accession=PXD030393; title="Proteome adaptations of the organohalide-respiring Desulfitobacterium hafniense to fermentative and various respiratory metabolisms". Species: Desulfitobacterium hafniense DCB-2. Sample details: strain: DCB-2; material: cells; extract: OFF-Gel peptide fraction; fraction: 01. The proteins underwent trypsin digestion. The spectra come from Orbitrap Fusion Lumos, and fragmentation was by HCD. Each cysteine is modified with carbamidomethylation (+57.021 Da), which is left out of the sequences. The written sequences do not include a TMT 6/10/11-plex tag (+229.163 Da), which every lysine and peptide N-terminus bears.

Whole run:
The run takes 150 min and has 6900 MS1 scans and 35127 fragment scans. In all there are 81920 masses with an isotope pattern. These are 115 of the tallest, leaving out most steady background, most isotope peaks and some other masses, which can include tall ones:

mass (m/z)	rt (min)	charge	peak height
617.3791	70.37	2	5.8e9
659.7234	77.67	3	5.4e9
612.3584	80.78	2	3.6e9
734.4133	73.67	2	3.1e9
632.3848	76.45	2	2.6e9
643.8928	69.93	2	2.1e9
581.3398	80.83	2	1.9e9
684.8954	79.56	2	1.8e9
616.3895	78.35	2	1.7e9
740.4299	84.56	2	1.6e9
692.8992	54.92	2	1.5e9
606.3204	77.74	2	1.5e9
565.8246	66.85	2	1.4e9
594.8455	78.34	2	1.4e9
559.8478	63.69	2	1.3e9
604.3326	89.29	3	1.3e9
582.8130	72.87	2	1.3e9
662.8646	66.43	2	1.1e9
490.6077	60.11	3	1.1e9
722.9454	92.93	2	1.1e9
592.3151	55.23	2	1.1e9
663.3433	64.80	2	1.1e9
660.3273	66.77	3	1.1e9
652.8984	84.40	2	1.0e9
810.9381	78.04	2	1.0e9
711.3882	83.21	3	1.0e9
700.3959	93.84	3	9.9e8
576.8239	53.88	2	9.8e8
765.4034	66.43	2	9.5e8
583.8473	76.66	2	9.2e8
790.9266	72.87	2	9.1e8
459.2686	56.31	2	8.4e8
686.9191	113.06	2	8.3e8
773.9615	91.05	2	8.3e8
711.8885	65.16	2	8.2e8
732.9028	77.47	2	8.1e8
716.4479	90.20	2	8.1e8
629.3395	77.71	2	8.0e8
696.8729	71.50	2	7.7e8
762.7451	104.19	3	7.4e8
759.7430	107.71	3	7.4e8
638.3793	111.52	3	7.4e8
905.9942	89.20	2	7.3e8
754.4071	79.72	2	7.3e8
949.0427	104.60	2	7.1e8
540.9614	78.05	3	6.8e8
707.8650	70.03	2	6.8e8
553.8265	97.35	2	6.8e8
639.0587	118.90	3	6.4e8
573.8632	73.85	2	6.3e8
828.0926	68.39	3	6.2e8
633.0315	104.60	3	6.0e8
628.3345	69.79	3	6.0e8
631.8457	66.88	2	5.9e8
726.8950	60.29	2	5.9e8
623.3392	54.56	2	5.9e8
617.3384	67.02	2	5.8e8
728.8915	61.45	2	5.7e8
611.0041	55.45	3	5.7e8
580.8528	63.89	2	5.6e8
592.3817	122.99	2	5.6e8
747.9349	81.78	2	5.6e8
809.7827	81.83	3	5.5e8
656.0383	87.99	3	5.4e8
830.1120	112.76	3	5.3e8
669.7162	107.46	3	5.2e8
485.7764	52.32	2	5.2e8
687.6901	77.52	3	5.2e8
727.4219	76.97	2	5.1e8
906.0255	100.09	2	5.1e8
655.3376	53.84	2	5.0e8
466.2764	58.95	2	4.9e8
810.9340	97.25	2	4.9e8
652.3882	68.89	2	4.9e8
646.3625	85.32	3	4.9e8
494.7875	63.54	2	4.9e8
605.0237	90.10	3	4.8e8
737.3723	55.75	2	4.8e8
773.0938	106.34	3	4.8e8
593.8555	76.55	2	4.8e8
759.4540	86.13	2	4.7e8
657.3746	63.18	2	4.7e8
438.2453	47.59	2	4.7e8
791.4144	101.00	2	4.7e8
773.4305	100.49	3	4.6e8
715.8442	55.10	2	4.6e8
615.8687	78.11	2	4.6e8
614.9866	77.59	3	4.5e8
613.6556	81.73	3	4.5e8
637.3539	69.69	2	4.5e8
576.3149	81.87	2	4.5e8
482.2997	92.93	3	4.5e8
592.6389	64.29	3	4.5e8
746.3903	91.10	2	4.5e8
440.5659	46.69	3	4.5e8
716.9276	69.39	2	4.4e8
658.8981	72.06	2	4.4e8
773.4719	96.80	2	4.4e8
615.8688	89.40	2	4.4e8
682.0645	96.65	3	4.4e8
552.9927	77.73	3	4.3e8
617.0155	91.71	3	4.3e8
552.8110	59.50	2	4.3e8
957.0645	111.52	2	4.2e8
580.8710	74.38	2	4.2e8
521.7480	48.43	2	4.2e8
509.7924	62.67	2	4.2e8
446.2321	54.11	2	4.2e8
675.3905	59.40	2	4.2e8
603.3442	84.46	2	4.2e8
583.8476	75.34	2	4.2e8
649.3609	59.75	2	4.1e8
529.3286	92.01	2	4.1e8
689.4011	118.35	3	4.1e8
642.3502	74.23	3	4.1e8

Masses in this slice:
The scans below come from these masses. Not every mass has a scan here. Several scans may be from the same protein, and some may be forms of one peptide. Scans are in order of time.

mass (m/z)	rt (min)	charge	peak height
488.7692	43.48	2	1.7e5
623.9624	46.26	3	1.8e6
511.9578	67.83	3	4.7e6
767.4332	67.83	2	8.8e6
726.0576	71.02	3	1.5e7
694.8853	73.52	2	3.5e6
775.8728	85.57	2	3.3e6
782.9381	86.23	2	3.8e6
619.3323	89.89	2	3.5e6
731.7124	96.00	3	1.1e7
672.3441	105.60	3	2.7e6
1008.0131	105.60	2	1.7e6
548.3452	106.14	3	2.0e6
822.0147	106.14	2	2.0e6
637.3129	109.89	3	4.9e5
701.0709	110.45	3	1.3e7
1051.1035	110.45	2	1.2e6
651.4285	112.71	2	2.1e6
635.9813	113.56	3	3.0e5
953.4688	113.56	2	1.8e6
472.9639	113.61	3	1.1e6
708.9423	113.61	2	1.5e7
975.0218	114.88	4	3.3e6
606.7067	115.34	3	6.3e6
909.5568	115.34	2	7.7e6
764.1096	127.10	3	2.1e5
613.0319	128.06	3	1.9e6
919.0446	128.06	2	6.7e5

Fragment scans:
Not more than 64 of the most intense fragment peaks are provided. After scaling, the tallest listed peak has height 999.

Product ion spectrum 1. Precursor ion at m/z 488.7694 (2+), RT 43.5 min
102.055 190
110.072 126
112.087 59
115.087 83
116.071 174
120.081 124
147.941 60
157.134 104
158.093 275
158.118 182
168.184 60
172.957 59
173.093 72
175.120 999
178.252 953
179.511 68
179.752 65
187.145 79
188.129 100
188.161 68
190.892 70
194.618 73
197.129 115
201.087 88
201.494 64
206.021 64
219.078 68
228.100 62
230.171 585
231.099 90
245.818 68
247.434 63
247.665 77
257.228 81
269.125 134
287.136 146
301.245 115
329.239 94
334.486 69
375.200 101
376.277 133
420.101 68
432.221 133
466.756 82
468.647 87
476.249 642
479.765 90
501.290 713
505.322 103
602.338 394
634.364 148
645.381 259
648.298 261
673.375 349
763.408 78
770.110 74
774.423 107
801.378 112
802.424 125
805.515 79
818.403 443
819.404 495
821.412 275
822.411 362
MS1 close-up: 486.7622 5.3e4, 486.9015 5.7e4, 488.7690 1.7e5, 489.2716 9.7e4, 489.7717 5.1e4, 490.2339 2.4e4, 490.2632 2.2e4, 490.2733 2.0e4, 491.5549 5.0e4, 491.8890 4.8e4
Peak identities:
y1 +R	175.120
y3 +AE	375.200
y4 +T	476.249
y6 +GD	648.298
b1 +V	329.239
b3 +GD	501.290
b4 +T	602.338
b5 +A	673.375
b6 +E	802.424
y1-NH3	158.093
y2-NH3	287.136
a1	301.245
a5	645.381
a6	774.423
parent-H2O^2+	479.765
immonium E	102.055
immonium R-NH3	112.087
intact tag	230.171
Candidate: VGDTAER
Conf.: probable, 95%
Other possibilities: n/a
From: Prokaryotic membrane lipoprotein lipid attachment site profile (Dhaf_1124, B8FZW0)

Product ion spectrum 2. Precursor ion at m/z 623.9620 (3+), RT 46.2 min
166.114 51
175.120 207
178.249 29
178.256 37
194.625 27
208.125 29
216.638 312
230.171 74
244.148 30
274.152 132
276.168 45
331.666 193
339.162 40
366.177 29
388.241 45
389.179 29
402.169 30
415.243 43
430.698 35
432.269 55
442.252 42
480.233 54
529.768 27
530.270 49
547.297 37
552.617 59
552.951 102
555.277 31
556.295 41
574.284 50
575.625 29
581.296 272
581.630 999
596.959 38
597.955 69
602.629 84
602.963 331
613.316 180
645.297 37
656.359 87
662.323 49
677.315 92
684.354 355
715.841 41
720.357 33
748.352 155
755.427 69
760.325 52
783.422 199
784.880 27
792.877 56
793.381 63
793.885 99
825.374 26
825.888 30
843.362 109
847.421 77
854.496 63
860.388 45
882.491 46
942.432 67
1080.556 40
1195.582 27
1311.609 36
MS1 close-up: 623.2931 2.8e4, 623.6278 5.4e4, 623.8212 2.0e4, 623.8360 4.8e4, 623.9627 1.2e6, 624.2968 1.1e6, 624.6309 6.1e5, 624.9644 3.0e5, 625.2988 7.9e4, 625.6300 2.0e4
Peak identities:
y1 +R	175.120
y2^2+ +R	166.114
y3 +T	432.269
y3^2+	216.638
y4 +D	547.297
y4^2+	274.152
y5 +D	662.323
y5^2+	331.666
y6^2+ +D	389.179
b4	677.315
b5 +A	748.352
b6 +V	847.421
y3-NH3	415.243
y3-NH3^2+	208.125
y4-NH3	530.270
y5-NH3	645.297
y6-NH3	760.325
y7-CH4SO	860.388
b2-CH4SO	442.252
b3-CH4SO	556.295
b4-CH4SO	613.316
b5-CH4SO	684.354
b6-CH4SO	783.422
b7-CH4SO	882.491
a5	720.357
parent-CH4SO^3+	602.629
intact tag	230.171
Candidate: M(ox)ENGAVVM(ox)DDDTRR
Conf.: confident, 99%
Other possibilities: n/a
From: CRISPR-associated endonuclease Cas1 (cas1, B8FSL1)

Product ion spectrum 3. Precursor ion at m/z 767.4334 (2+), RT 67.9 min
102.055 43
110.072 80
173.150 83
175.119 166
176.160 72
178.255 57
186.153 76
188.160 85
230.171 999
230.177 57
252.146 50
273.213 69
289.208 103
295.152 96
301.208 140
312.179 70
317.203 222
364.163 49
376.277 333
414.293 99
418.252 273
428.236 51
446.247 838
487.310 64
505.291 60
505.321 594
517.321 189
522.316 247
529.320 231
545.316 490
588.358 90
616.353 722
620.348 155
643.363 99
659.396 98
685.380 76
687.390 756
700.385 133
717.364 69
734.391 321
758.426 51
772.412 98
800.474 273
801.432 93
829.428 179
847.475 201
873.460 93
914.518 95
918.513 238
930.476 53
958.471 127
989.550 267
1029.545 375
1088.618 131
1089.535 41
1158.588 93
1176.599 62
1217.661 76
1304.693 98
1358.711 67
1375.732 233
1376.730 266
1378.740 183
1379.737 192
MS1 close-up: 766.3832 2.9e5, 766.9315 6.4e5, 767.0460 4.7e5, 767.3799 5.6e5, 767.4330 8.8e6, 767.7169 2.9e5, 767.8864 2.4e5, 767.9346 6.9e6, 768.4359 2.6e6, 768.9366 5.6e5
Peak identities:
y1 +K	376.277
y2 +E	505.321
y3 +D	620.348
y4 +N	734.391
y5 +I	847.475
y6 +A	918.513
y7 +A	989.550
y8 +V	1088.618
y9 +E	1217.661
b1 +S	317.203
b2 +E	446.247
b3 +V	545.316
b4 +A	616.353
b5 +A	687.390
b6 +I	800.474
b7 +N	914.518
b8 +D	1029.545
b9 +E	1158.588
y2-H2O	487.310
y4-NH3	717.364
b2-H2O	428.236
a1	289.208
a2	418.252
a3	517.321
a4	588.358
a5	659.396
parent-H2O^2+	758.426
immonium E	102.055
intact tag	230.171
Candidate: SEVAAINDEK
Conf.: confident, 99%
Other possibilities: n/a
From: Phosphoglucomutase (Dhaf_2815, B8FXC0)

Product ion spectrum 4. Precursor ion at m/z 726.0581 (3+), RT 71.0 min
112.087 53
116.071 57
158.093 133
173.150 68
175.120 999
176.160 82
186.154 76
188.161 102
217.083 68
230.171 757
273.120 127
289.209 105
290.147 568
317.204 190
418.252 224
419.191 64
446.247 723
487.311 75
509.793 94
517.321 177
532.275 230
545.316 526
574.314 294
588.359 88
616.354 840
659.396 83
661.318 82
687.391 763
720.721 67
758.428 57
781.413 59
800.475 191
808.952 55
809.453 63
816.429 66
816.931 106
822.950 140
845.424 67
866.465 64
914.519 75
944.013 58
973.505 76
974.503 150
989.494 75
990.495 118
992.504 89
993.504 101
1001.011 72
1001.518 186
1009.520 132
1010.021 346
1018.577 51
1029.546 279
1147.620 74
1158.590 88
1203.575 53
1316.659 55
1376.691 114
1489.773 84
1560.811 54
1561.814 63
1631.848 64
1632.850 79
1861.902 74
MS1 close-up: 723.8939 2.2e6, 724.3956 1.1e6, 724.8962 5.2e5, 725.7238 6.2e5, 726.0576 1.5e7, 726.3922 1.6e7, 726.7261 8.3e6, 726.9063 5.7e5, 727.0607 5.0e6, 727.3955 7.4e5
Relative to scan 3, the neutral mass is about 642.30 Da heavier. The peaks in common include that scan's b2, b3, b4, b5, b6, b7, b8 and b9. Shifted by that mass: scan 3's y1 to 1018.577 (y6 here), y2 to 1147.620 (y7 here), y4 to 1376.691 (y9 here), y5 to 1489.773 (y10 here), y6 to 1560.811 (y11 here).
Peak identities:
y1 +R	175.120
y2 +D	290.147
y3 +E	419.191
y4 +I	532.275
y5 +E	661.318
y6 +K	1018.577
y6^2+	509.793
y7 +E	1147.620
y7^2+	574.314
y9 +ND	1376.691
y10 +I	1489.773
y11 +A	1560.811
y12 +A	1631.848
y12^2+	816.429
b1 +S	317.204
b2 +E	446.247
b3 +V	545.316
b4 +A	616.354
b5 +A	687.391
b6 +I	800.475
b7 +N	914.519
b8 +D	1029.546
b9 +E	1158.590
b10^2+ +K	758.428
b11^2+ +E	822.950
b13^2+ +IE	944.013
y1-NH3	158.093
y2-NH3	273.120
a1	289.209
a2	418.252
a3	517.321
a4	588.359
a5	659.396
internal EK	487.311
immonium R-NH3	112.087
intact tag	230.171
y12^2+ iso1	816.931
y11 iso1	1561.814
y12 iso1	1632.850
Candidate: SEVAAINDEKEIEDR
Conf.: confident, 99%
Other possibilities: n/a
From: Phosphoglucomutase (Dhaf_2815, B8FXC0)

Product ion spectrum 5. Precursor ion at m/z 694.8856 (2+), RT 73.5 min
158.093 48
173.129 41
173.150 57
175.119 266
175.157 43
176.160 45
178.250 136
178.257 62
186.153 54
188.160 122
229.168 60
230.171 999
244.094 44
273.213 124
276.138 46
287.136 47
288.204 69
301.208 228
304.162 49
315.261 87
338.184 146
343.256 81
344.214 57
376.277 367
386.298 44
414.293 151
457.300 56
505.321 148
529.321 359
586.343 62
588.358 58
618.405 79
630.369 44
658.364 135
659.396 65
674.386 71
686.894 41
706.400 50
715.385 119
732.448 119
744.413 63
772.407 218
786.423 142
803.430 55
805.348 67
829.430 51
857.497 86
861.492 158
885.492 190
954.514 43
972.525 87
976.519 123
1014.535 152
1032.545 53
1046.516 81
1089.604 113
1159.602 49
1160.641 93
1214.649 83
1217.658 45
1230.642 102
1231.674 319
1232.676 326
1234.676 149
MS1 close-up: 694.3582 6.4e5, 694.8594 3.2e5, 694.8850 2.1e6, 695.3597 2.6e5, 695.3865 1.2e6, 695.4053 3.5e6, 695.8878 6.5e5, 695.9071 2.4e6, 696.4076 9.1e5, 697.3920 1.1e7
Peak identities:
y1 +R	175.119
y2 +E	304.162
y6	674.386
y7 +E	803.430
y9 +NE	1046.516
b1 +L	343.256
b2 +N	457.300
b3 +E	586.343
b4 +E	715.385
b5 +A	786.423
b6 +V	885.492
b7 +S	972.525
b9 +IE	1214.649
y1-NH3	158.093
y2-NH3	287.136
b7-H2O	954.514
a1	315.261
a6	857.497
intact tag	230.171
Candidate: LNEEAVSIER
Conf.: confident, 99%
Other possibilities: n/a
From: Uncharacterized protein (Dhaf_0865, B8FX42)

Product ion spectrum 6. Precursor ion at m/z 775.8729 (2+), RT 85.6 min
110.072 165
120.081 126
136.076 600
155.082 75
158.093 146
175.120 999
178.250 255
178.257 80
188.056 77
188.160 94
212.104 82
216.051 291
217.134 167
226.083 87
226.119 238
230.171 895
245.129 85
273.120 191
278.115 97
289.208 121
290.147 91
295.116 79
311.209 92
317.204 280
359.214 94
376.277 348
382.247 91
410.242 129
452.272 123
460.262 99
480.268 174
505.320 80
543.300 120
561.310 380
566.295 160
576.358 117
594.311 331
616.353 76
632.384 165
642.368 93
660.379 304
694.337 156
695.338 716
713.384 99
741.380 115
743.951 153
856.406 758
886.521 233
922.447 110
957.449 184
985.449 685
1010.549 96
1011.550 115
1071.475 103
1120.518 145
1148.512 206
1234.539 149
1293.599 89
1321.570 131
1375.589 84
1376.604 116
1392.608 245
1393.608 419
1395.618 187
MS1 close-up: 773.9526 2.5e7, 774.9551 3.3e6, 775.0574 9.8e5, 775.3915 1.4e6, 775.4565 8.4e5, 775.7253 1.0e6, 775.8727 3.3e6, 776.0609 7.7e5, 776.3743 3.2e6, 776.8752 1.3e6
Peak identities:
y1 +R	175.120
y2 +D	290.147
y4 +YI	566.295
y5 +E	695.338
y8 +NFD	1071.475
y9 +Y	1234.539
b1 +S	317.204
b2 +Y	480.268
b3 +N	594.311
b4 +F	741.380
b5 +D	856.406
b6 +E	985.449
b7 +Y	1148.512
y1-NH3	158.093
y2-NH3	273.120
a1	289.208
a2	452.272
a4	713.384
a6	957.449
a7	1120.518
internal YN	278.115
immonium F	120.081
immonium Y	136.076
intact tag	230.171
Candidate: SYNFDEYIDR
Conf.: confident, 99%
Other possibilities: n/a
From: cysteine-S-conjugate beta-lyase (Dhaf_4223, B8FUG0)

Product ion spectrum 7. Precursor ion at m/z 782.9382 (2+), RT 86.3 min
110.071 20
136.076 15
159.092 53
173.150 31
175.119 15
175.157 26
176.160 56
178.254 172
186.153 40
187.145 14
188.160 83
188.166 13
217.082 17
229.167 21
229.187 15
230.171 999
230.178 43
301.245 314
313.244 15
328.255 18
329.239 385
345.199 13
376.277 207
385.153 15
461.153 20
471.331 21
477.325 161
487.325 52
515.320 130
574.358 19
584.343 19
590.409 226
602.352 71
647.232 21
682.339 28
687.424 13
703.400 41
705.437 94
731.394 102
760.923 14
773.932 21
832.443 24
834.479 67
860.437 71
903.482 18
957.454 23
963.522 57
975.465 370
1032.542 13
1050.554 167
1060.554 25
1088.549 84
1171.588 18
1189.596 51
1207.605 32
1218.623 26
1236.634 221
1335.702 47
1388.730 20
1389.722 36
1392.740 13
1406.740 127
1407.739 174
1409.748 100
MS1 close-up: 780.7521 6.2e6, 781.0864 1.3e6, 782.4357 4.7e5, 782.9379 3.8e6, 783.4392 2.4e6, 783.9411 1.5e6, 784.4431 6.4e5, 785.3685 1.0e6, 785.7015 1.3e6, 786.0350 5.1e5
Peak identities:
y1 +K	376.277
y2 +T	477.325
y3 +L	590.409
y4 +D	705.437
y5 +E	834.479
y6 +E	963.522
y7 +S	1050.554
y8 +W	1236.634
b1 +V	329.239
b2 +W	515.320
b3 +S	602.352
b4 +E	731.394
b5 +E	860.437
b6 +D	975.465
b7 +L	1088.549
b8 +T	1189.596
y4-H2O	687.424
y7-H2O	1032.542
y8-H2O	1218.623
b3-H2O	584.343
b6-H2O	957.454
b8-H2O	1171.588
a1	301.245
a2	487.325
a3	574.358
a4	703.400
a5	832.443
a7	1060.554
parent-H2O^2+	773.932
internal SE	217.082
internal SEED	461.153
immonium W	159.092
intact tag	230.171
Candidate: VWSEEDLTK
Conf.: confident, 99%
Other possibilities: n/a
From: cysteine-S-conjugate beta-lyase (Dhaf_4223, B8FUG0)

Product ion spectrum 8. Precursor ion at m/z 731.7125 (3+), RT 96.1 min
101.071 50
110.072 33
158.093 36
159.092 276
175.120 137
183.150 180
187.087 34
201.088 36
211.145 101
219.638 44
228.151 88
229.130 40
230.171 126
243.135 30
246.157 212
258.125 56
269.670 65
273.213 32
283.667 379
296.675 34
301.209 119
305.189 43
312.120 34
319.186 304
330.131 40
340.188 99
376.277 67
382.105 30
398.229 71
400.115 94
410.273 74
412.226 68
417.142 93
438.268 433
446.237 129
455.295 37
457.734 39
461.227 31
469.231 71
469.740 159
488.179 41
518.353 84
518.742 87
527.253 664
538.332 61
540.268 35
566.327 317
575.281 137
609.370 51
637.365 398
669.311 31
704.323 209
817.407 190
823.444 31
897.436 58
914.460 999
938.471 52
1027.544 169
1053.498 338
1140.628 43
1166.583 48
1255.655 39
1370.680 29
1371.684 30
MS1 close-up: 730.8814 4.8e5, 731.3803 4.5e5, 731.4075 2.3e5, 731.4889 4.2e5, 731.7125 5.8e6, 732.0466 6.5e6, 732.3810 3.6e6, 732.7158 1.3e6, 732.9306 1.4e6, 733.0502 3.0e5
Peak identities:
y1 +R	175.120
y2 +A	246.157
y4 +AE	446.237
y5 +E	575.281
y6 +E	704.323
y7 +L	817.407
y8 +P	914.460
y8^2+	457.734
y9 +L	1027.544
y10 +I	1140.628
y11 +D	1255.655
y12 +D	1370.680
b1 +A	301.209
b2 +H	438.268
b2^2+	219.638
b3 +Q	566.327
b3^2+	283.667
b4 +A	637.365
b4^2+	319.186
b5 +W	823.444
b5^2+	412.226
b6 +D	938.471
b6^2+	469.740
b7 +D	1053.498
b7^2+	527.253
b8 +I	1166.583
y1-NH3	158.093
y2-NH3	229.130
y8-NH3	897.436
b6-NH3^2+	461.227
b7-NH3^2+	518.742
a1	273.213
a2	410.273
a3	538.332
a4	609.370
internal LP-CO	183.150
internal EA	201.088
internal LP	211.145
internal LE	243.135
internal AW	258.125
internal EEA-H2O	312.120
internal EEA	330.131
internal PLE	340.188
internal WDD	417.142
internal PLEE	469.231
internal AWDD	488.179
internal PLEEA	540.268
internal PLEEAE	669.311
immonium Q	101.071
immonium H	110.072
immonium W	159.092
intact tag	230.171
y12 iso1	1371.684
Candidate: AHQAWDDILPLEEAEAR
Conf.: confident, 99%
Other possibilities: n/a
From: Phosphoglucomutase (Dhaf_2815, B8FXC0)

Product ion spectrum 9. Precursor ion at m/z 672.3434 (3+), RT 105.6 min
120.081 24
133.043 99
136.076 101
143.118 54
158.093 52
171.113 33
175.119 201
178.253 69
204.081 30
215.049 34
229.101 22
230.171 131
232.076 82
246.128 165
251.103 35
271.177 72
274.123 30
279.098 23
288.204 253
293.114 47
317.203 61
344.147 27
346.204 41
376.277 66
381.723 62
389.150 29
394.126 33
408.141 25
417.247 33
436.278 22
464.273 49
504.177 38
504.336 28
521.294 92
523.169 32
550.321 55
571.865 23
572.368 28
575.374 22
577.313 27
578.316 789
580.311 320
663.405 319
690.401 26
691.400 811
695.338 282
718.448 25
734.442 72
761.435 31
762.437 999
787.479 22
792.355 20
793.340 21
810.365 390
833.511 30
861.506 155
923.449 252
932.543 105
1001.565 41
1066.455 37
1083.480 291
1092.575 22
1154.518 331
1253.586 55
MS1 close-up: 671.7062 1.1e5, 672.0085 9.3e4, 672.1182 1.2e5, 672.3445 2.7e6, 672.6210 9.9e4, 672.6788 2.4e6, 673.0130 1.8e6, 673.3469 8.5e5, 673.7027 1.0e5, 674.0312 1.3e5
Peak identities:
y1 +R	175.119
y2 +L	288.204
y3 +E	417.247
y4 +Y	580.311
y5 +D	695.338
y6 +D	810.365
y7 +I	923.449
y8 +C	1083.480
y9 +A	1154.518
y10 +V	1253.586
b1 +S	317.203
b2 +F	464.273
b3 +G	521.294
b4 +G	578.316
b5 +I	691.400
b6 +A	762.437
b7 +V	861.506
b8 +A	932.543
b9 +C	1092.575
y1-NH3	158.093
y2-NH3	271.177
y6-H2O	792.355
y6-NH3	793.340
y8-NH3	1066.455
a2	436.278
a4	550.321
a5	663.405
a6	734.442
a7	833.511
internal GI-CO	143.118
internal GI	171.113
internal AC-CO	204.081
internal AC	232.076
internal CI-CO	246.128
internal DY-CO	251.103
internal CI	274.123
internal DY	279.098
internal YE	293.114
internal IDD	344.147
internal CID	389.150
internal DDY	394.126
internal DYE	408.141
internal CIDD	504.177
internal DDYE	523.169
immonium F	120.081
immonium C(cam)	133.043
immonium Y	136.076
intact tag	230.171
Candidate: SFGGIAVACIDDYELR
Conf.: confident, 99%
Other possibilities: n/a
From: Phosphoglucomutase (Dhaf_2815, B8FXC0)

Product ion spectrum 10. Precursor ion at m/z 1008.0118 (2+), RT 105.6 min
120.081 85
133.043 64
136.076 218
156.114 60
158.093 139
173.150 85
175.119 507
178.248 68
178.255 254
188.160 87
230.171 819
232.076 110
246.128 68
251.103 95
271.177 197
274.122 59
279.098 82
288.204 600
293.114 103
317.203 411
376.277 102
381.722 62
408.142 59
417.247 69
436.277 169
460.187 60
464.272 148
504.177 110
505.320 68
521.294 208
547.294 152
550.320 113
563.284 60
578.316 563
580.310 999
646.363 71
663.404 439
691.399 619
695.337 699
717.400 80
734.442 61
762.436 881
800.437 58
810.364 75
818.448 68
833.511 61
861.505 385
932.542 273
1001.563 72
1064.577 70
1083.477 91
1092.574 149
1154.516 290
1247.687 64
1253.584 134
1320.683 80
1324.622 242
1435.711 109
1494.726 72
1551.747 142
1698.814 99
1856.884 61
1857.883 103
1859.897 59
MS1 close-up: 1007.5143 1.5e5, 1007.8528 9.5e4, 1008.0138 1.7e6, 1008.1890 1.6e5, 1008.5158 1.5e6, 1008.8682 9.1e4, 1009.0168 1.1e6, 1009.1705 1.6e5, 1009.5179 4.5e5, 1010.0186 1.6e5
Same neutral mass as scan 9, at another charge and at about the same time. Shared peaks include scan 9's y2, y3, y4, y5, y6, y8, y9 and y10.
Peak identities:
y1 +R	175.119
y2 +L	288.204
y3 +E	417.247
y4 +Y	580.310
y5 +D	695.337
y6 +D	810.364
y8 +CI	1083.477
y9 +A	1154.516
y10 +V	1253.584
y11 +A	1324.622
y13 +GI	1494.726
y14 +G	1551.747
y15 +F	1698.814
b1 +S	317.203
b2 +F	464.272
b3 +G	521.294
b4 +G	578.316
b5 +I	691.399
b6 +A	762.436
b7 +V	861.505
b8 +A	932.542
b9 +C	1092.574
b11 +ID	1320.683
b12 +D	1435.711
y1-NH3	158.093
y2-NH3	271.177
y4-NH3	563.284
a2	436.277
a4	550.320
a5	663.404
a6	734.442
a7	833.511
a9	1064.577
internal AC	232.076
internal CI-CO	246.128
internal DY-CO	251.103
internal CI	274.122
internal DY	279.098
internal YE	293.114
internal DYE	408.142
internal ACID	460.187
internal CIDD	504.177
immonium F	120.081
immonium C(cam)	133.043
immonium Y	136.076
intact tag	230.171
Candidate: SFGGIAVACIDDYELR
Conf.: confident, 99%
Other possibilities: n/a
From: Phosphoglucomutase (Dhaf_2815, B8FXC0)

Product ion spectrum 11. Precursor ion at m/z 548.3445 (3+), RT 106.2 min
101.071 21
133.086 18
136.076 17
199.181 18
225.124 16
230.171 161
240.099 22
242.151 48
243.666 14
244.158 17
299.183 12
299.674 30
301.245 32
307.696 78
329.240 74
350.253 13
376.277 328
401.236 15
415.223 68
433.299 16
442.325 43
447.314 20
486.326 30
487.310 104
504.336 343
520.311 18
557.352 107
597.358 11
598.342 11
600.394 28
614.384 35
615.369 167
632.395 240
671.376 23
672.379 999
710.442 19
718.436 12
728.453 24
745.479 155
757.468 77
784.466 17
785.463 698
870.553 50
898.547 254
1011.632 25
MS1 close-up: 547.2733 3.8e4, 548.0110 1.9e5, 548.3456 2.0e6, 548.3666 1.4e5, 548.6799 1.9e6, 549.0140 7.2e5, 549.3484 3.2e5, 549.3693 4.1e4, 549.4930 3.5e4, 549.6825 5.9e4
Peak identities:
y1 +K	376.277
y2 +Q	504.336
y3 +Q	632.395
y4 +L	745.479
y6^2+ +LI	486.326
y8^3+ +DD	401.236
b1 +V	329.240
b2 +L	442.325
b3 +D	557.352
b4 +D	672.379
b5 +L	785.463
b6 +I	898.547
b7 +L	1011.632
y2-NH3	487.310
y2-NH3^2+	244.158
y3-H2O	614.384
y3-NH3	615.369
y4-NH3	728.453
a1	301.245
a5	757.468
a6	870.553
internal LQ	242.151
immonium Q	101.071
intact tag	230.171
Candidate: VLDDLILQQK
Conf.: confident, 99%
Other possibilities: n/a
From: CRISPR-associated endonuclease Cas1 (cas1, B8FSL1)

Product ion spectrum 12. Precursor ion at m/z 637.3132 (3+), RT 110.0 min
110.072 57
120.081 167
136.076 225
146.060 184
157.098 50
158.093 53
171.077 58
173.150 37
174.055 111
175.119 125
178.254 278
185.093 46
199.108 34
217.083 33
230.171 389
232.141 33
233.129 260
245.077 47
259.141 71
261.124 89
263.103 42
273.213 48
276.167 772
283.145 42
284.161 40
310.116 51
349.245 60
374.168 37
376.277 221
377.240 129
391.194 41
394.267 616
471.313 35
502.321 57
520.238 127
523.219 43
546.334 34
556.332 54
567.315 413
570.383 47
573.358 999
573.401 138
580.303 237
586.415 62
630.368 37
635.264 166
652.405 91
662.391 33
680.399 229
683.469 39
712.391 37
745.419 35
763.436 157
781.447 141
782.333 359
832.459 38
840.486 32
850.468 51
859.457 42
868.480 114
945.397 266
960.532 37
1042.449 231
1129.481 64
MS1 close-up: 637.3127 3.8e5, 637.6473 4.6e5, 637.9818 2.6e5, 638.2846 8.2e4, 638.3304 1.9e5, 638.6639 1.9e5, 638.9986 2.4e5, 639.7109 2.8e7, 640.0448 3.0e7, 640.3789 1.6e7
Peak identities:
y1 +R	175.119
y2 +T	276.167
y3 +D	391.194
y4 +E	520.238
y5 +D	635.264
y6 +F	782.333
y7 +Y	945.397
y8 +P	1042.449
y9 +S	1129.481
b1 +F	377.240
b2 +W(kyn)	567.315
b3 +L	680.399
b4 +T	781.447
b5 +S	868.480
y1-NH3	158.093
y2-NH3	259.141
y3-NH3	374.168
b3-H2O	662.391
b4-H2O	763.436
b5-H2O	850.468
a1	349.245
a3	652.405
a5	840.486
internal SP-CO	157.098
internal SP	185.093
internal DT	217.083
internal PY-CO	233.129
internal DE	245.077
internal PY	261.124
internal FD	263.103
internal PYFD	523.219
immonium F	120.081
immonium Y	136.076
intact tag	230.171
Candidate: FW(kyn)LTSPYFDEDTR
Conf.: probable, 90%
Other possibilities: n/a
From: Phosphoglucomutase (Dhaf_2815, B8FXC0)

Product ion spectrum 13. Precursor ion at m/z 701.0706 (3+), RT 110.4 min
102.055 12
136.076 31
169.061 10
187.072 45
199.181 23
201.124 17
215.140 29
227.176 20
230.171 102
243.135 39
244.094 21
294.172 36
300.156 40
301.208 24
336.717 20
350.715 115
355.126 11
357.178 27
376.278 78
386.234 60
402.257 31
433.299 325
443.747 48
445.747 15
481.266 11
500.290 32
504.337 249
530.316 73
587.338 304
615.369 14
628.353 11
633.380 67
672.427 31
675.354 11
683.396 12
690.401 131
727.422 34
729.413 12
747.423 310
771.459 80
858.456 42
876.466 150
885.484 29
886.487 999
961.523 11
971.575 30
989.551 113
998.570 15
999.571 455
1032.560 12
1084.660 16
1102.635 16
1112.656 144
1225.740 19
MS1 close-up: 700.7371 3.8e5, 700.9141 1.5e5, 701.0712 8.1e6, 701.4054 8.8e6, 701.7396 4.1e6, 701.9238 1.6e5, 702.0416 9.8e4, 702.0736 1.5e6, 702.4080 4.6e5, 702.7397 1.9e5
Peak identities:
y1 +K	376.278
y2 +G	433.299
y3 +A	504.337
y4 +E	633.380
y5 +G	690.401
y6 +G	747.423
y7 +E	876.466
y8 +L	989.551
y9 +I	1102.635
b1 +A	301.208
b2 +T	402.257
b3 +Q	530.316
b4 +G	587.338
b6 +LA	771.459
b7 +D	886.487
b8 +L	999.571
b9 +I	1112.656
b10 +L	1225.740
y4-H2O	615.369
y6-H2O	729.413
y7-H2O	858.456
b5-NH3	683.396
a8	971.575
a9	1084.660
internal AD	187.072
internal LI-CO	199.181
internal LE-CO	215.140
internal LI	227.176
internal LE	243.135
internal EGG	244.094
internal LAD	300.156
internal GLAD	357.178
immonium E	102.055
intact tag	230.171
Candidate: ATQGLADLILEGGEAGK
Conf.: confident, 99%
Other possibilities: n/a
From: Phosphoglucomutase (Dhaf_2815, B8FXC0)

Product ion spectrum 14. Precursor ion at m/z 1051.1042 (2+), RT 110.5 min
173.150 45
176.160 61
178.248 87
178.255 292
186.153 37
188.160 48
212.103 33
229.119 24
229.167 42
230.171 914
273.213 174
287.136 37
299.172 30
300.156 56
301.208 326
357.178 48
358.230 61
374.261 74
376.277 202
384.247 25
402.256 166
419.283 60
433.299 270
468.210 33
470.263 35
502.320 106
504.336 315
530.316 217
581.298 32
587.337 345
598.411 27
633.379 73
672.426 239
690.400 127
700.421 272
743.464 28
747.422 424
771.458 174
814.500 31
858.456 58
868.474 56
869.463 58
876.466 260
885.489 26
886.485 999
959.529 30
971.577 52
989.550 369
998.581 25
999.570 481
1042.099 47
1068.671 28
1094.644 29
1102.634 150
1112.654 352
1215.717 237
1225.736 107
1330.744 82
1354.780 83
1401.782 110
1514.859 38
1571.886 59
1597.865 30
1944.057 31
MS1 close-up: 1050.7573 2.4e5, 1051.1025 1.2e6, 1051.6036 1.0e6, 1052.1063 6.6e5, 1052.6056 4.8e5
Same neutral mass as scan 13, at another charge and at about the same time. Shared peaks include scan 13's y2, y3, y4, y5, y6, y7, y8 and y9.
Peak identities:
y1 +K	376.277
y2 +G	433.299
y3 +A	504.336
y4 +E	633.379
y5 +G	690.400
y6 +G	747.422
y7 +E	876.466
y8 +L	989.550
y9 +I	1102.634
y10 +L	1215.717
y11 +D	1330.744
y12 +A	1401.782
y13 +L	1514.859
y14 +G	1571.886
b1 +A	301.208
b2 +T	402.256
b3 +Q	530.316
b4 +G	587.337
b5 +L	700.421
b6 +A	771.458
b7 +D	886.485
b8 +L	999.570
b9 +I	1112.654
b10 +L	1225.736
b11 +E	1354.780
b14 +GGE	1597.865
y7-H2O	858.456
b2-H2O	384.247
b7-H2O	868.474
b7-NH3	869.463
b9-H2O	1094.644
a1	273.213
a2	374.261
a3	502.320
a5	672.426
a6	743.464
a8	971.577
parent-H2O^2+	1042.099
internal DL	229.119
internal TQG	287.136
internal QGL	299.172
internal LAD	300.156
internal GLAD	357.178
intact tag	230.171
Candidate: ATQGLADLILEGGEAGK
Conf.: confident, 99%
Other possibilities: n/a
From: Phosphoglucomutase (Dhaf_2815, B8FXC0)

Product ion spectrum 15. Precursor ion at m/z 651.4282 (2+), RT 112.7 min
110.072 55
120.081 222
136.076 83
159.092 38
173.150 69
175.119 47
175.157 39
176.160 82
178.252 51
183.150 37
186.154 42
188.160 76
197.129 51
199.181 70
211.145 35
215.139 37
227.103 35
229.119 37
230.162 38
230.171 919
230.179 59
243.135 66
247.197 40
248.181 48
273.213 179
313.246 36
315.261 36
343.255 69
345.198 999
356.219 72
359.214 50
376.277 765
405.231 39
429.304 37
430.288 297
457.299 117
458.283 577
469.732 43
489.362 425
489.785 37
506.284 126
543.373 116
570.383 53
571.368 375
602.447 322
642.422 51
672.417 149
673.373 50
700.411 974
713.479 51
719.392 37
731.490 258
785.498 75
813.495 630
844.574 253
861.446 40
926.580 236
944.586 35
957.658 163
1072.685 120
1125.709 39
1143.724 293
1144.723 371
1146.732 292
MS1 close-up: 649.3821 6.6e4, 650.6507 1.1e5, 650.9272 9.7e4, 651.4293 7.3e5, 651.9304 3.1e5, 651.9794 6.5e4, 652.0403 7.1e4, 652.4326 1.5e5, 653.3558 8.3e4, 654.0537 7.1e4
Peak identities:
y1 +K	376.277
y2 +I	489.362
y3 +L	602.447
y4 +E	731.490
y5 +L	844.574
y6 +L	957.658
b1 +D	345.198
b2 +L	458.283
b3 +L	571.368
b4 +E	700.411
b5 +L	813.495
b6 +I	926.580
y4-H2O	713.479
a2	430.288
a3	543.373
a4	672.417
a5	785.498
parent-H2O^2+	642.422
internal LE-CO	215.139
internal LE	243.135
internal LLE	356.219
intact tag	230.171
Candidate: DLLELIK
Conf.: confident, 99%
Other possibilities: n/a
From: Phosphoglucomutase (Dhaf_2815, B8FXC0)

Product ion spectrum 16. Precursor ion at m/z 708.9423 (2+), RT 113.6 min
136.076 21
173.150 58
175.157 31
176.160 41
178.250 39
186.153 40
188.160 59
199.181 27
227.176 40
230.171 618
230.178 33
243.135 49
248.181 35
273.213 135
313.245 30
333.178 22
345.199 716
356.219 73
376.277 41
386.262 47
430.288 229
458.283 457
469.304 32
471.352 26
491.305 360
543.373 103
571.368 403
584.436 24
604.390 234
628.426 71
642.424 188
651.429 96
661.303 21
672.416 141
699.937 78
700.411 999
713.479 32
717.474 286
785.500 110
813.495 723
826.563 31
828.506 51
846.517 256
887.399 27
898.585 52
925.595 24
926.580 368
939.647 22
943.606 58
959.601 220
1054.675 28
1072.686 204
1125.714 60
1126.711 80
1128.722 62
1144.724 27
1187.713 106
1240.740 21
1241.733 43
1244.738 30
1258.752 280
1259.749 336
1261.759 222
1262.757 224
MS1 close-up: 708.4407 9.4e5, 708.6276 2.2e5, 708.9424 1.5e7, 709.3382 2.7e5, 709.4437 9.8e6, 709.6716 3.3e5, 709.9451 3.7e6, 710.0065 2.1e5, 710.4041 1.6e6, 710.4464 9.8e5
Relative to scan 15, this peptide measures about 115.03 Da heavier. Recurring here: scan 15's b1, b2, b3, b4, b5 and b6. Moved by the same mass: scan 15's y1 to 491.305 (y2 here), y2 to 604.390 (y3 here), y3 to 717.474 (y4 here), y4 to 846.517 (y5 here), y5 to 959.601 (y6 here).
Peak identities:
y2 +KD	491.305
y3 +I	604.390
y4 +L	717.474
y5 +E	846.517
y6 +L	959.601
y7 +L	1072.686
b1 +D	345.199
b2 +L	458.283
b3 +L	571.368
b4 +E	700.411
b5 +L	813.495
b6 +I	926.580
b7^2+ +K	642.424
y5-H2O	828.506
y7-H2O	1054.675
a2	430.288
a3	543.373
a4	672.416
a5	785.500
a6	898.585
parent-H2O^2+	699.937
internal LL-CO	199.181
internal LL	227.176
internal LE	243.135
internal LLE	356.219
internal LLEL	469.304
internal IK	471.352
internal LIK	584.436
internal ELIK	713.479
intact tag	230.171
Candidate: DLLELIKD
Conf.: confident, 99%
Other possibilities: n/a
From: Phosphoglucomutase (Dhaf_2815, B8FXC0)

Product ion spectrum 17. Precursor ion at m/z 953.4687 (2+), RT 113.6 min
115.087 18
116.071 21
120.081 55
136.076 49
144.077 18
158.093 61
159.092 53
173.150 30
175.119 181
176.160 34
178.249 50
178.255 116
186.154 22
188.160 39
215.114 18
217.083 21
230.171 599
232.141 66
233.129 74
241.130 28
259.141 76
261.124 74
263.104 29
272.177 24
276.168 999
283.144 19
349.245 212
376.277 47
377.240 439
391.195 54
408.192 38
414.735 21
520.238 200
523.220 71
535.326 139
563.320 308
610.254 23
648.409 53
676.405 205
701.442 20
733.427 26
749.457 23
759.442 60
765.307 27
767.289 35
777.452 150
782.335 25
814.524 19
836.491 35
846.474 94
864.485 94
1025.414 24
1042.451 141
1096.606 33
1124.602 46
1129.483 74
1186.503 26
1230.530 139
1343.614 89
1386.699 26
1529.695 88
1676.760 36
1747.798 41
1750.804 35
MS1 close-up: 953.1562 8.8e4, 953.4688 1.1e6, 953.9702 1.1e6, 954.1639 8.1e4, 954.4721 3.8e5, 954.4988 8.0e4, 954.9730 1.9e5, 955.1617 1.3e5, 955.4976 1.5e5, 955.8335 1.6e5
Against scan 12, this peptide measures about 3.99 Da lighter. Recurring here: that scan's b1, y1, y2, y3, y4, y6, y8 and y9. Shifted by that mass: scan 12's b2 to 563.320, b3 to 676.405, b4 to 777.452, b5 to 864.485.
Peak identities:
y1 +R	175.119
y2 +T	276.168
y3 +D	391.195
y4 +E	520.238
y6 +FD	782.335
y8 +PY	1042.451
y9 +S	1129.483
y10 +T	1230.530
y11 +L	1343.614
y12 +W	1529.695
b1 +F	377.240
b2 +W	563.320
b3 +L	676.405
b4 +T	777.452
b5 +S	864.485
b7 +PY	1124.602
b9 +FD	1386.699
y1-NH3	158.093
y2-NH3	259.141
y6-NH3	765.307
b4-H2O	759.442
b5-H2O	846.474
a1	349.245
a2	535.326
a3	648.409
a4	749.457
a5	836.491
a7	1096.606
internal DT	217.083
internal PY-CO	233.129
internal PY	261.124
internal FD	263.104
internal PYF	408.192
internal PYFD	523.220
internal PYFDED	767.289
immonium F	120.081
immonium Y	136.076
immonium W	159.092
intact tag	230.171
Candidate: FWLTSPYFDEDTR
Conf.: confident, 99%
Other possibilities: n/a
From: Phosphoglucomutase (Dhaf_2815, B8FXC0)

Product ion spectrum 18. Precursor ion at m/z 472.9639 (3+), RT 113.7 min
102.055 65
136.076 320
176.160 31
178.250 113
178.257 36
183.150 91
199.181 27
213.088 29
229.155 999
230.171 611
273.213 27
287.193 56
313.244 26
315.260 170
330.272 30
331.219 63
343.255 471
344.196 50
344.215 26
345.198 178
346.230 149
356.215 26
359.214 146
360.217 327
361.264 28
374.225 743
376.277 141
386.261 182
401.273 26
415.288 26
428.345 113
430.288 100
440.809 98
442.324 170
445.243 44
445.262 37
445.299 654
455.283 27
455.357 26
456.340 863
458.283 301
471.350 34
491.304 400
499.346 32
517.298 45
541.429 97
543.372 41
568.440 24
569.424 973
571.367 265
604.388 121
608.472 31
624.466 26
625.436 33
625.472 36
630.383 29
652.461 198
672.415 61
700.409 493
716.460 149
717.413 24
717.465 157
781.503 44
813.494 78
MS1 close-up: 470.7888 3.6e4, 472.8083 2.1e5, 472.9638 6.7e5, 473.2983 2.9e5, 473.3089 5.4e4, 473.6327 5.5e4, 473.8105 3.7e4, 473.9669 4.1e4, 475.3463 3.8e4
Same neutral mass as scan 16, at another charge and at about the same time. Recurring here: scan 16's b1, b2, b3, b4, b5, y2 and y3.
Peak identities:
y2 +KD	491.304
y3 +I	604.388
b1 +D	345.198
b2 +L	458.283
b3 +L	571.367
b4 +E	700.409
b5 +L	813.494
a2	430.288
a3	543.372
a4	672.415
immonium E	102.055
intact tag	230.171
Candidate: DLLELIKD
Conf.: confident, 99%
Other possibilities: n/a
From: Phosphoglucomutase (Dhaf_2815, B8FXC0)

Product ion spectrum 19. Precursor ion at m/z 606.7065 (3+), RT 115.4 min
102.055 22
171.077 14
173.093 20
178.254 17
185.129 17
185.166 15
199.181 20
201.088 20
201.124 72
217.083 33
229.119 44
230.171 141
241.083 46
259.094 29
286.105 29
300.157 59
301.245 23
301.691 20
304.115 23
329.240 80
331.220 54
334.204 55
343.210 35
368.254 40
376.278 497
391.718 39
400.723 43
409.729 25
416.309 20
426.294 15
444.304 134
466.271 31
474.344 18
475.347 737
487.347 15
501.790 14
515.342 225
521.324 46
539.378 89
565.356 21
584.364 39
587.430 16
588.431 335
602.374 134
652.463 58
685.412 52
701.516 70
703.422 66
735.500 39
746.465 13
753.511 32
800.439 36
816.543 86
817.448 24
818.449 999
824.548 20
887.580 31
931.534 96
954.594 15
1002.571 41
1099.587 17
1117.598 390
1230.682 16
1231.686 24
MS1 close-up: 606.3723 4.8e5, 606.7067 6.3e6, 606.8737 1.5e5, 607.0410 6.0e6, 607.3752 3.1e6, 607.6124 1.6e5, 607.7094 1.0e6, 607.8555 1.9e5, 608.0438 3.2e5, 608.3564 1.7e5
Peak identities:
y1 +K	376.278
y2 +V	475.347
y3 +L	588.431
y4 +L	701.516
y5 +D	816.543
y6 +A	887.580
b1 +T	331.220
b2 +I	444.304
b3 +A	515.342
b4 +S	602.374
b5 +T	703.422
b6 +D	818.449
b7 +L	931.534
b8 +A	1002.571
b9 +D	1117.598
b10 +L	1230.682
b2-H2O	426.294
b4-H2O	584.364
b5-H2O	685.412
b6-H2O	800.439
b9-H2O	1099.587
a2	416.309
a3	487.347
internal IA	185.129
internal DL-CO	201.124
internal TD	217.083
internal DL	229.119
internal STD-H2O	286.105
internal DLA	300.157
internal STD	304.115
intact tag	230.171
Candidate: TIASTDLADLLVK
Conf.: confident, 99%
Other possibilities: n/a
From: Phosphoglucomutase (Dhaf_2815, B8FXC0)

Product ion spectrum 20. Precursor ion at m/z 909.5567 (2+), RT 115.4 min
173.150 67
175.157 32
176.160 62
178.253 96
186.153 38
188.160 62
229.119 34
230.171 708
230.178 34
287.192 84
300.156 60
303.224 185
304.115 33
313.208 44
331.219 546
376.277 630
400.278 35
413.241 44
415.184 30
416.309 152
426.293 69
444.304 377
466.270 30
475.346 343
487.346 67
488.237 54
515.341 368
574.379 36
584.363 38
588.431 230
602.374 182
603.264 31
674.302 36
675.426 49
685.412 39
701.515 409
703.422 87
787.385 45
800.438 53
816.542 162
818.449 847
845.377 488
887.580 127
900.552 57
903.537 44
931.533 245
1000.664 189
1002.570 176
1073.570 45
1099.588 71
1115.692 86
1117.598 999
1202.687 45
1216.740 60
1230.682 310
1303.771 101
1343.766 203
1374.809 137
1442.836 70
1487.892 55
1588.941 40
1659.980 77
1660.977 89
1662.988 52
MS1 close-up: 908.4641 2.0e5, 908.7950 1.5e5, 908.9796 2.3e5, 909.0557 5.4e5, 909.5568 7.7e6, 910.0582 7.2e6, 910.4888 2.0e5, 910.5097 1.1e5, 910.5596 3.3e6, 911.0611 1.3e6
The same neutral mass as scan 19, in a different charge state and at about the same time. Shared peaks include that scan's b9, b10, y1, y2, y3, y4, y5 and y6.
Peak identities:
y1 +K	376.277
y2 +V	475.346
y3 +L	588.431
y4 +L	701.515
y5 +D	816.542
y6 +A	887.580
y7 +L	1000.664
y8 +D	1115.692
y9 +T	1216.740
y10 +S	1303.771
y11 +A	1374.809
y12 +I	1487.892
b1 +T	331.219
b2 +I	444.304
b3 +A	515.341
b4 +S	602.374
b5 +T	703.422
b6 +D	818.449
b7 +L	931.533
b8 +A	1002.570
b9 +D	1117.598
b10 +L	1230.682
b11 +L	1343.766
b12 +V	1442.836
b2-H2O	426.293
b4-H2O	584.363
b5-H2O	685.412
b6-H2O	800.438
b9-H2O	1099.588
a1	303.224
a2	416.309
a3	487.346
a4	574.379
a5	675.426
a7	903.537
a10	1202.687
parent-H2O^2+	900.552
internal DL	229.119
internal DLA	300.156
internal STD	304.115
internal LADL	413.241
internal DLAD	415.184
intact tag	230.171
Candidate: TIASTDLADLLVK
Conf.: confident, 99%
Other possibilities: n/a
From: Phosphoglucomutase (Dhaf_2815, B8FXC0)

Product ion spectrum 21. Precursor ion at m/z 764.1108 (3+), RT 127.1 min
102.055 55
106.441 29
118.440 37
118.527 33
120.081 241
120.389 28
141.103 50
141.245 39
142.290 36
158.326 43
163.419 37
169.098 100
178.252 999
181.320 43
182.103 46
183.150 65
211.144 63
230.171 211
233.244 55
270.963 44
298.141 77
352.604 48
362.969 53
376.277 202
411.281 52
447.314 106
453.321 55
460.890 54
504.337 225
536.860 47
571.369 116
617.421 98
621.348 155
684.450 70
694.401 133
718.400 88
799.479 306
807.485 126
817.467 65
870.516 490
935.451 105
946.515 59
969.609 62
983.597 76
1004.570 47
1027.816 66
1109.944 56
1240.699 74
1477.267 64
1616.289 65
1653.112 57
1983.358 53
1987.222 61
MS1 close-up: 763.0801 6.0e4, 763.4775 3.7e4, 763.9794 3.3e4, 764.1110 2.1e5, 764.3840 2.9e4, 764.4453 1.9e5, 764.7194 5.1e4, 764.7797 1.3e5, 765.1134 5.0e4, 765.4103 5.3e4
Peak identities:
y1 +K	376.277
y2 +A	447.314
y3 +G	504.337
y4 +L	617.421
b3 +VLE	571.369
b4 +I	684.450
b5 +D	799.479
b6 +A	870.516
b7 +I	983.597
b10 +AAD	1240.699
immonium E	102.055
immonium F	120.081
intact tag	230.171
Candidate: VLEIDAIAADFATNLGAK
Conf.: confident, 99%
Other possibilities: n/a
From: Prokaryotic membrane lipoprotein lipid attachment site profile (Dhaf_1124, B8FZW0)

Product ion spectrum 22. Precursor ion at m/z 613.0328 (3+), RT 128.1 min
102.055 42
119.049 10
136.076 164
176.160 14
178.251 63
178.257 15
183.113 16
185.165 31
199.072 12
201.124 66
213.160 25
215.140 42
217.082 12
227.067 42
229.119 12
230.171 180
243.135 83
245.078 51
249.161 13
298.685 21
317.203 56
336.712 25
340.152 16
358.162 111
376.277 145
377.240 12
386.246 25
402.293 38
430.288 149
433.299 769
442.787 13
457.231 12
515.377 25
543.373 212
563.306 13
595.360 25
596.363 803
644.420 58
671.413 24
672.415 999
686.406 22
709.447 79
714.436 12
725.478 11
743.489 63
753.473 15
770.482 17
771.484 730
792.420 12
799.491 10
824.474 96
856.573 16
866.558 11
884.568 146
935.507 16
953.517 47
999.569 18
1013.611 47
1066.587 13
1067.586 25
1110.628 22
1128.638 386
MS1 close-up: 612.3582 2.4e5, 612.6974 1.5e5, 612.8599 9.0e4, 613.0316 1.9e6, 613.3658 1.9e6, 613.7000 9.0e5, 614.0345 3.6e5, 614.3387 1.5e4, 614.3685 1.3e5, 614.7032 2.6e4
Peak identities:
y1 +K	376.277
y2 +G	433.299
y3 +Y	596.363
y3^2+	298.685
y4 +I	709.447
y5 +D	824.474
y6 +E	953.517
b1 +S	317.203
b2 +L	430.288
b3 +L	543.373
b4 +E	672.415
b5 +V	771.484
b6 +L	884.568
b7 +E	1013.611
b8 +D	1128.638
y6-H2O	935.507
b5-H2O	753.473
b6-H2O	866.558
b8-H2O	1110.628
a2	402.293
a3	515.377
a4	644.420
a5	743.489
a6	856.573
internal VL-CO	185.165
internal EV-CO	201.124
internal VL	213.160
internal LE-CO	215.140
internal ED-CO	217.082
internal ED-H2O	227.067
internal EV	229.119
internal LE	243.135
internal ED	245.078
internal LED-H2O	340.152
internal LED	358.162
internal VLED	457.231
immonium E	102.055
immonium Y	136.076
intact tag	230.171
Candidate: SLLEVLEDIYGK
Conf.: confident, 99%
Other possibilities: n/a
From: Phosphoglucomutase (Dhaf_2815, B8FXC0)

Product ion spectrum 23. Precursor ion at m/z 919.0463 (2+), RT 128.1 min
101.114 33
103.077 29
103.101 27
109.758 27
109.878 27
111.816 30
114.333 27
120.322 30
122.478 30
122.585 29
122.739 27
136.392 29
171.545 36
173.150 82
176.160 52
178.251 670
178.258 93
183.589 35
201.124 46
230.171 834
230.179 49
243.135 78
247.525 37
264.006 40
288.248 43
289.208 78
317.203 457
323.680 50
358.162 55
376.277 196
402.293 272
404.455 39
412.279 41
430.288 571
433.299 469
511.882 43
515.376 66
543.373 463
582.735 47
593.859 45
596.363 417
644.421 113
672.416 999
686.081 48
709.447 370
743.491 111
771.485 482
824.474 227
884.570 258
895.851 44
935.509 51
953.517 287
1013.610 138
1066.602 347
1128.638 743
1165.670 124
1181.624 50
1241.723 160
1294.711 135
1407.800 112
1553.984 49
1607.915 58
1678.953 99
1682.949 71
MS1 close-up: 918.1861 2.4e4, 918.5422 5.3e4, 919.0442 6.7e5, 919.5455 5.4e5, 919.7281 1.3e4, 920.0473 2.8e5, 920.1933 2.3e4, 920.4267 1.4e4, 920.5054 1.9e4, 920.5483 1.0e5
Same neutral mass as scan 22, in a different charge state and at about the same time. Recurring here: scan 22's b7, b8, y1, y2, y3, y4, y5 and y6.
Peak identities:
y1 +K	376.277
y2 +G	433.299
y3 +Y	596.363
y4 +I	709.447
y5 +D	824.474
y6 +E	953.517
y7 +L	1066.602
y8 +V	1165.670
y9 +E	1294.711
y10 +L	1407.800
b1 +S	317.203
b2 +L	430.288
b3 +L	543.373
b4 +E	672.416
b5 +V	771.485
b6 +L	884.570
b7 +E	1013.610
b8 +D	1128.638
b9 +I	1241.723
y6-H2O	935.509
b2-H2O	412.279
a1	289.208
a2	402.293
a3	515.376
a4	644.421
a5	743.491
internal LE	243.135
internal LED	358.162
intact tag	230.171
Candidate: SLLEVLEDIYGK
Conf.: confident, 99%
Other possibilities: n/a
From: Phosphoglucomutase (Dhaf_2815, B8FXC0)

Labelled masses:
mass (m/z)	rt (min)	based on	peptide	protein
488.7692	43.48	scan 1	VGDTAER	Prokaryotic membrane lipoprotein lipid attachment site profile (B8FZW0)
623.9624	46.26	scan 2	M(ox)ENGAVVM(ox)DDDTRR	cas1
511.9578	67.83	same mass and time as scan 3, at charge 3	SEVAAINDEK	Phosphoglucomutase (B8FXC0)
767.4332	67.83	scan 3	SEVAAINDEK	Phosphoglucomutase (B8FXC0)
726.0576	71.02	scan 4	SEVAAINDEKEIEDR	Phosphoglucomutase (B8FXC0)
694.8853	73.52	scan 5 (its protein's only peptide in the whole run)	LNEEAVSIER	Uncharacterized protein (B8FX42) (rests on one peptide)
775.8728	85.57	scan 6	SYNFDEYIDR	cysteine-S-conjugate beta-lyase (B8FUG0)
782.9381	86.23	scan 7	VWSEEDLTK	cysteine-S-conjugate beta-lyase (B8FUG0)
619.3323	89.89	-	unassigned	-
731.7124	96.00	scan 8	AHQAWDDILPLEEAEAR	Phosphoglucomutase (B8FXC0)
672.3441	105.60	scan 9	SFGGIAVACIDDYELR	Phosphoglucomutase (B8FXC0)
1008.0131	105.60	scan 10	SFGGIAVACIDDYELR	Phosphoglucomutase (B8FXC0)
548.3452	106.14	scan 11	VLDDLILQQK	cas1
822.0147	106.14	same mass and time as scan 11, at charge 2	VLDDLILQQK	cas1
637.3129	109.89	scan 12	FW(kyn)LTSPYFDEDTR	Phosphoglucomutase (B8FXC0)
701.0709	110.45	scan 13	ATQGLADLILEGGEAGK	Phosphoglucomutase (B8FXC0)
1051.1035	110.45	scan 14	ATQGLADLILEGGEAGK	Phosphoglucomutase (B8FXC0)
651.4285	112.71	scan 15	DLLELIK	Phosphoglucomutase (B8FXC0)
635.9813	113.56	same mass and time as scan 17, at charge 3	FWLTSPYFDEDTR	Phosphoglucomutase (B8FXC0)
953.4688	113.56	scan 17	FWLTSPYFDEDTR	Phosphoglucomutase (B8FXC0)
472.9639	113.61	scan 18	DLLELIKD	Phosphoglucomutase (B8FXC0)
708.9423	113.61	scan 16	DLLELIKD	Phosphoglucomutase (B8FXC0)
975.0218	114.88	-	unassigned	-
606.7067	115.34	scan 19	TIASTDLADLLVK	Phosphoglucomutase (B8FXC0)
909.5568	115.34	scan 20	TIASTDLADLLVK	Phosphoglucomutase (B8FXC0)
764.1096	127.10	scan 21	VLEIDAIAADFATNLGAK	Prokaryotic membrane lipoprotein lipid attachment site profile (B8FZW0)
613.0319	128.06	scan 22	SLLEVLEDIYGK	Phosphoglucomutase (B8FXC0)
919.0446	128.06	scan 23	SLLEVLEDIYGK	Phosphoglucomutase (B8FXC0)

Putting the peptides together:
- Scans 1 and 21: 2 peptides of Prokaryotic membrane lipoprotein lipid attachment site profile (Dhaf_1124, B8FZW0). These scans cover residues 120-144 of its 211 residues.
- Scans 2 and 11: 2 peptides of CRISPR-associated endonuclease Cas1 (cas1, B8FSL1). These scans cover residues 176-185 and 277-290 of its 343 residues.
- Scans 3, 4, 8, 9, 10, 12, 13, 14, 15, 16, 17, 18, 19, 20, 22 and 23: 10 peptides of Phosphoglucomutase (Dhaf_2815, B8FXC0). These scans cover residues 8-35, 66-82, 177-193, 354-366, 439-450, 486-501 and 568-575 of its 575 residues.
- Scans 6 and 7: 2 peptides of cysteine-S-conjugate beta-lyase (Dhaf_4223, B8FUG0). These scans cover residues 2-11 and 184-192 of its 397 residues.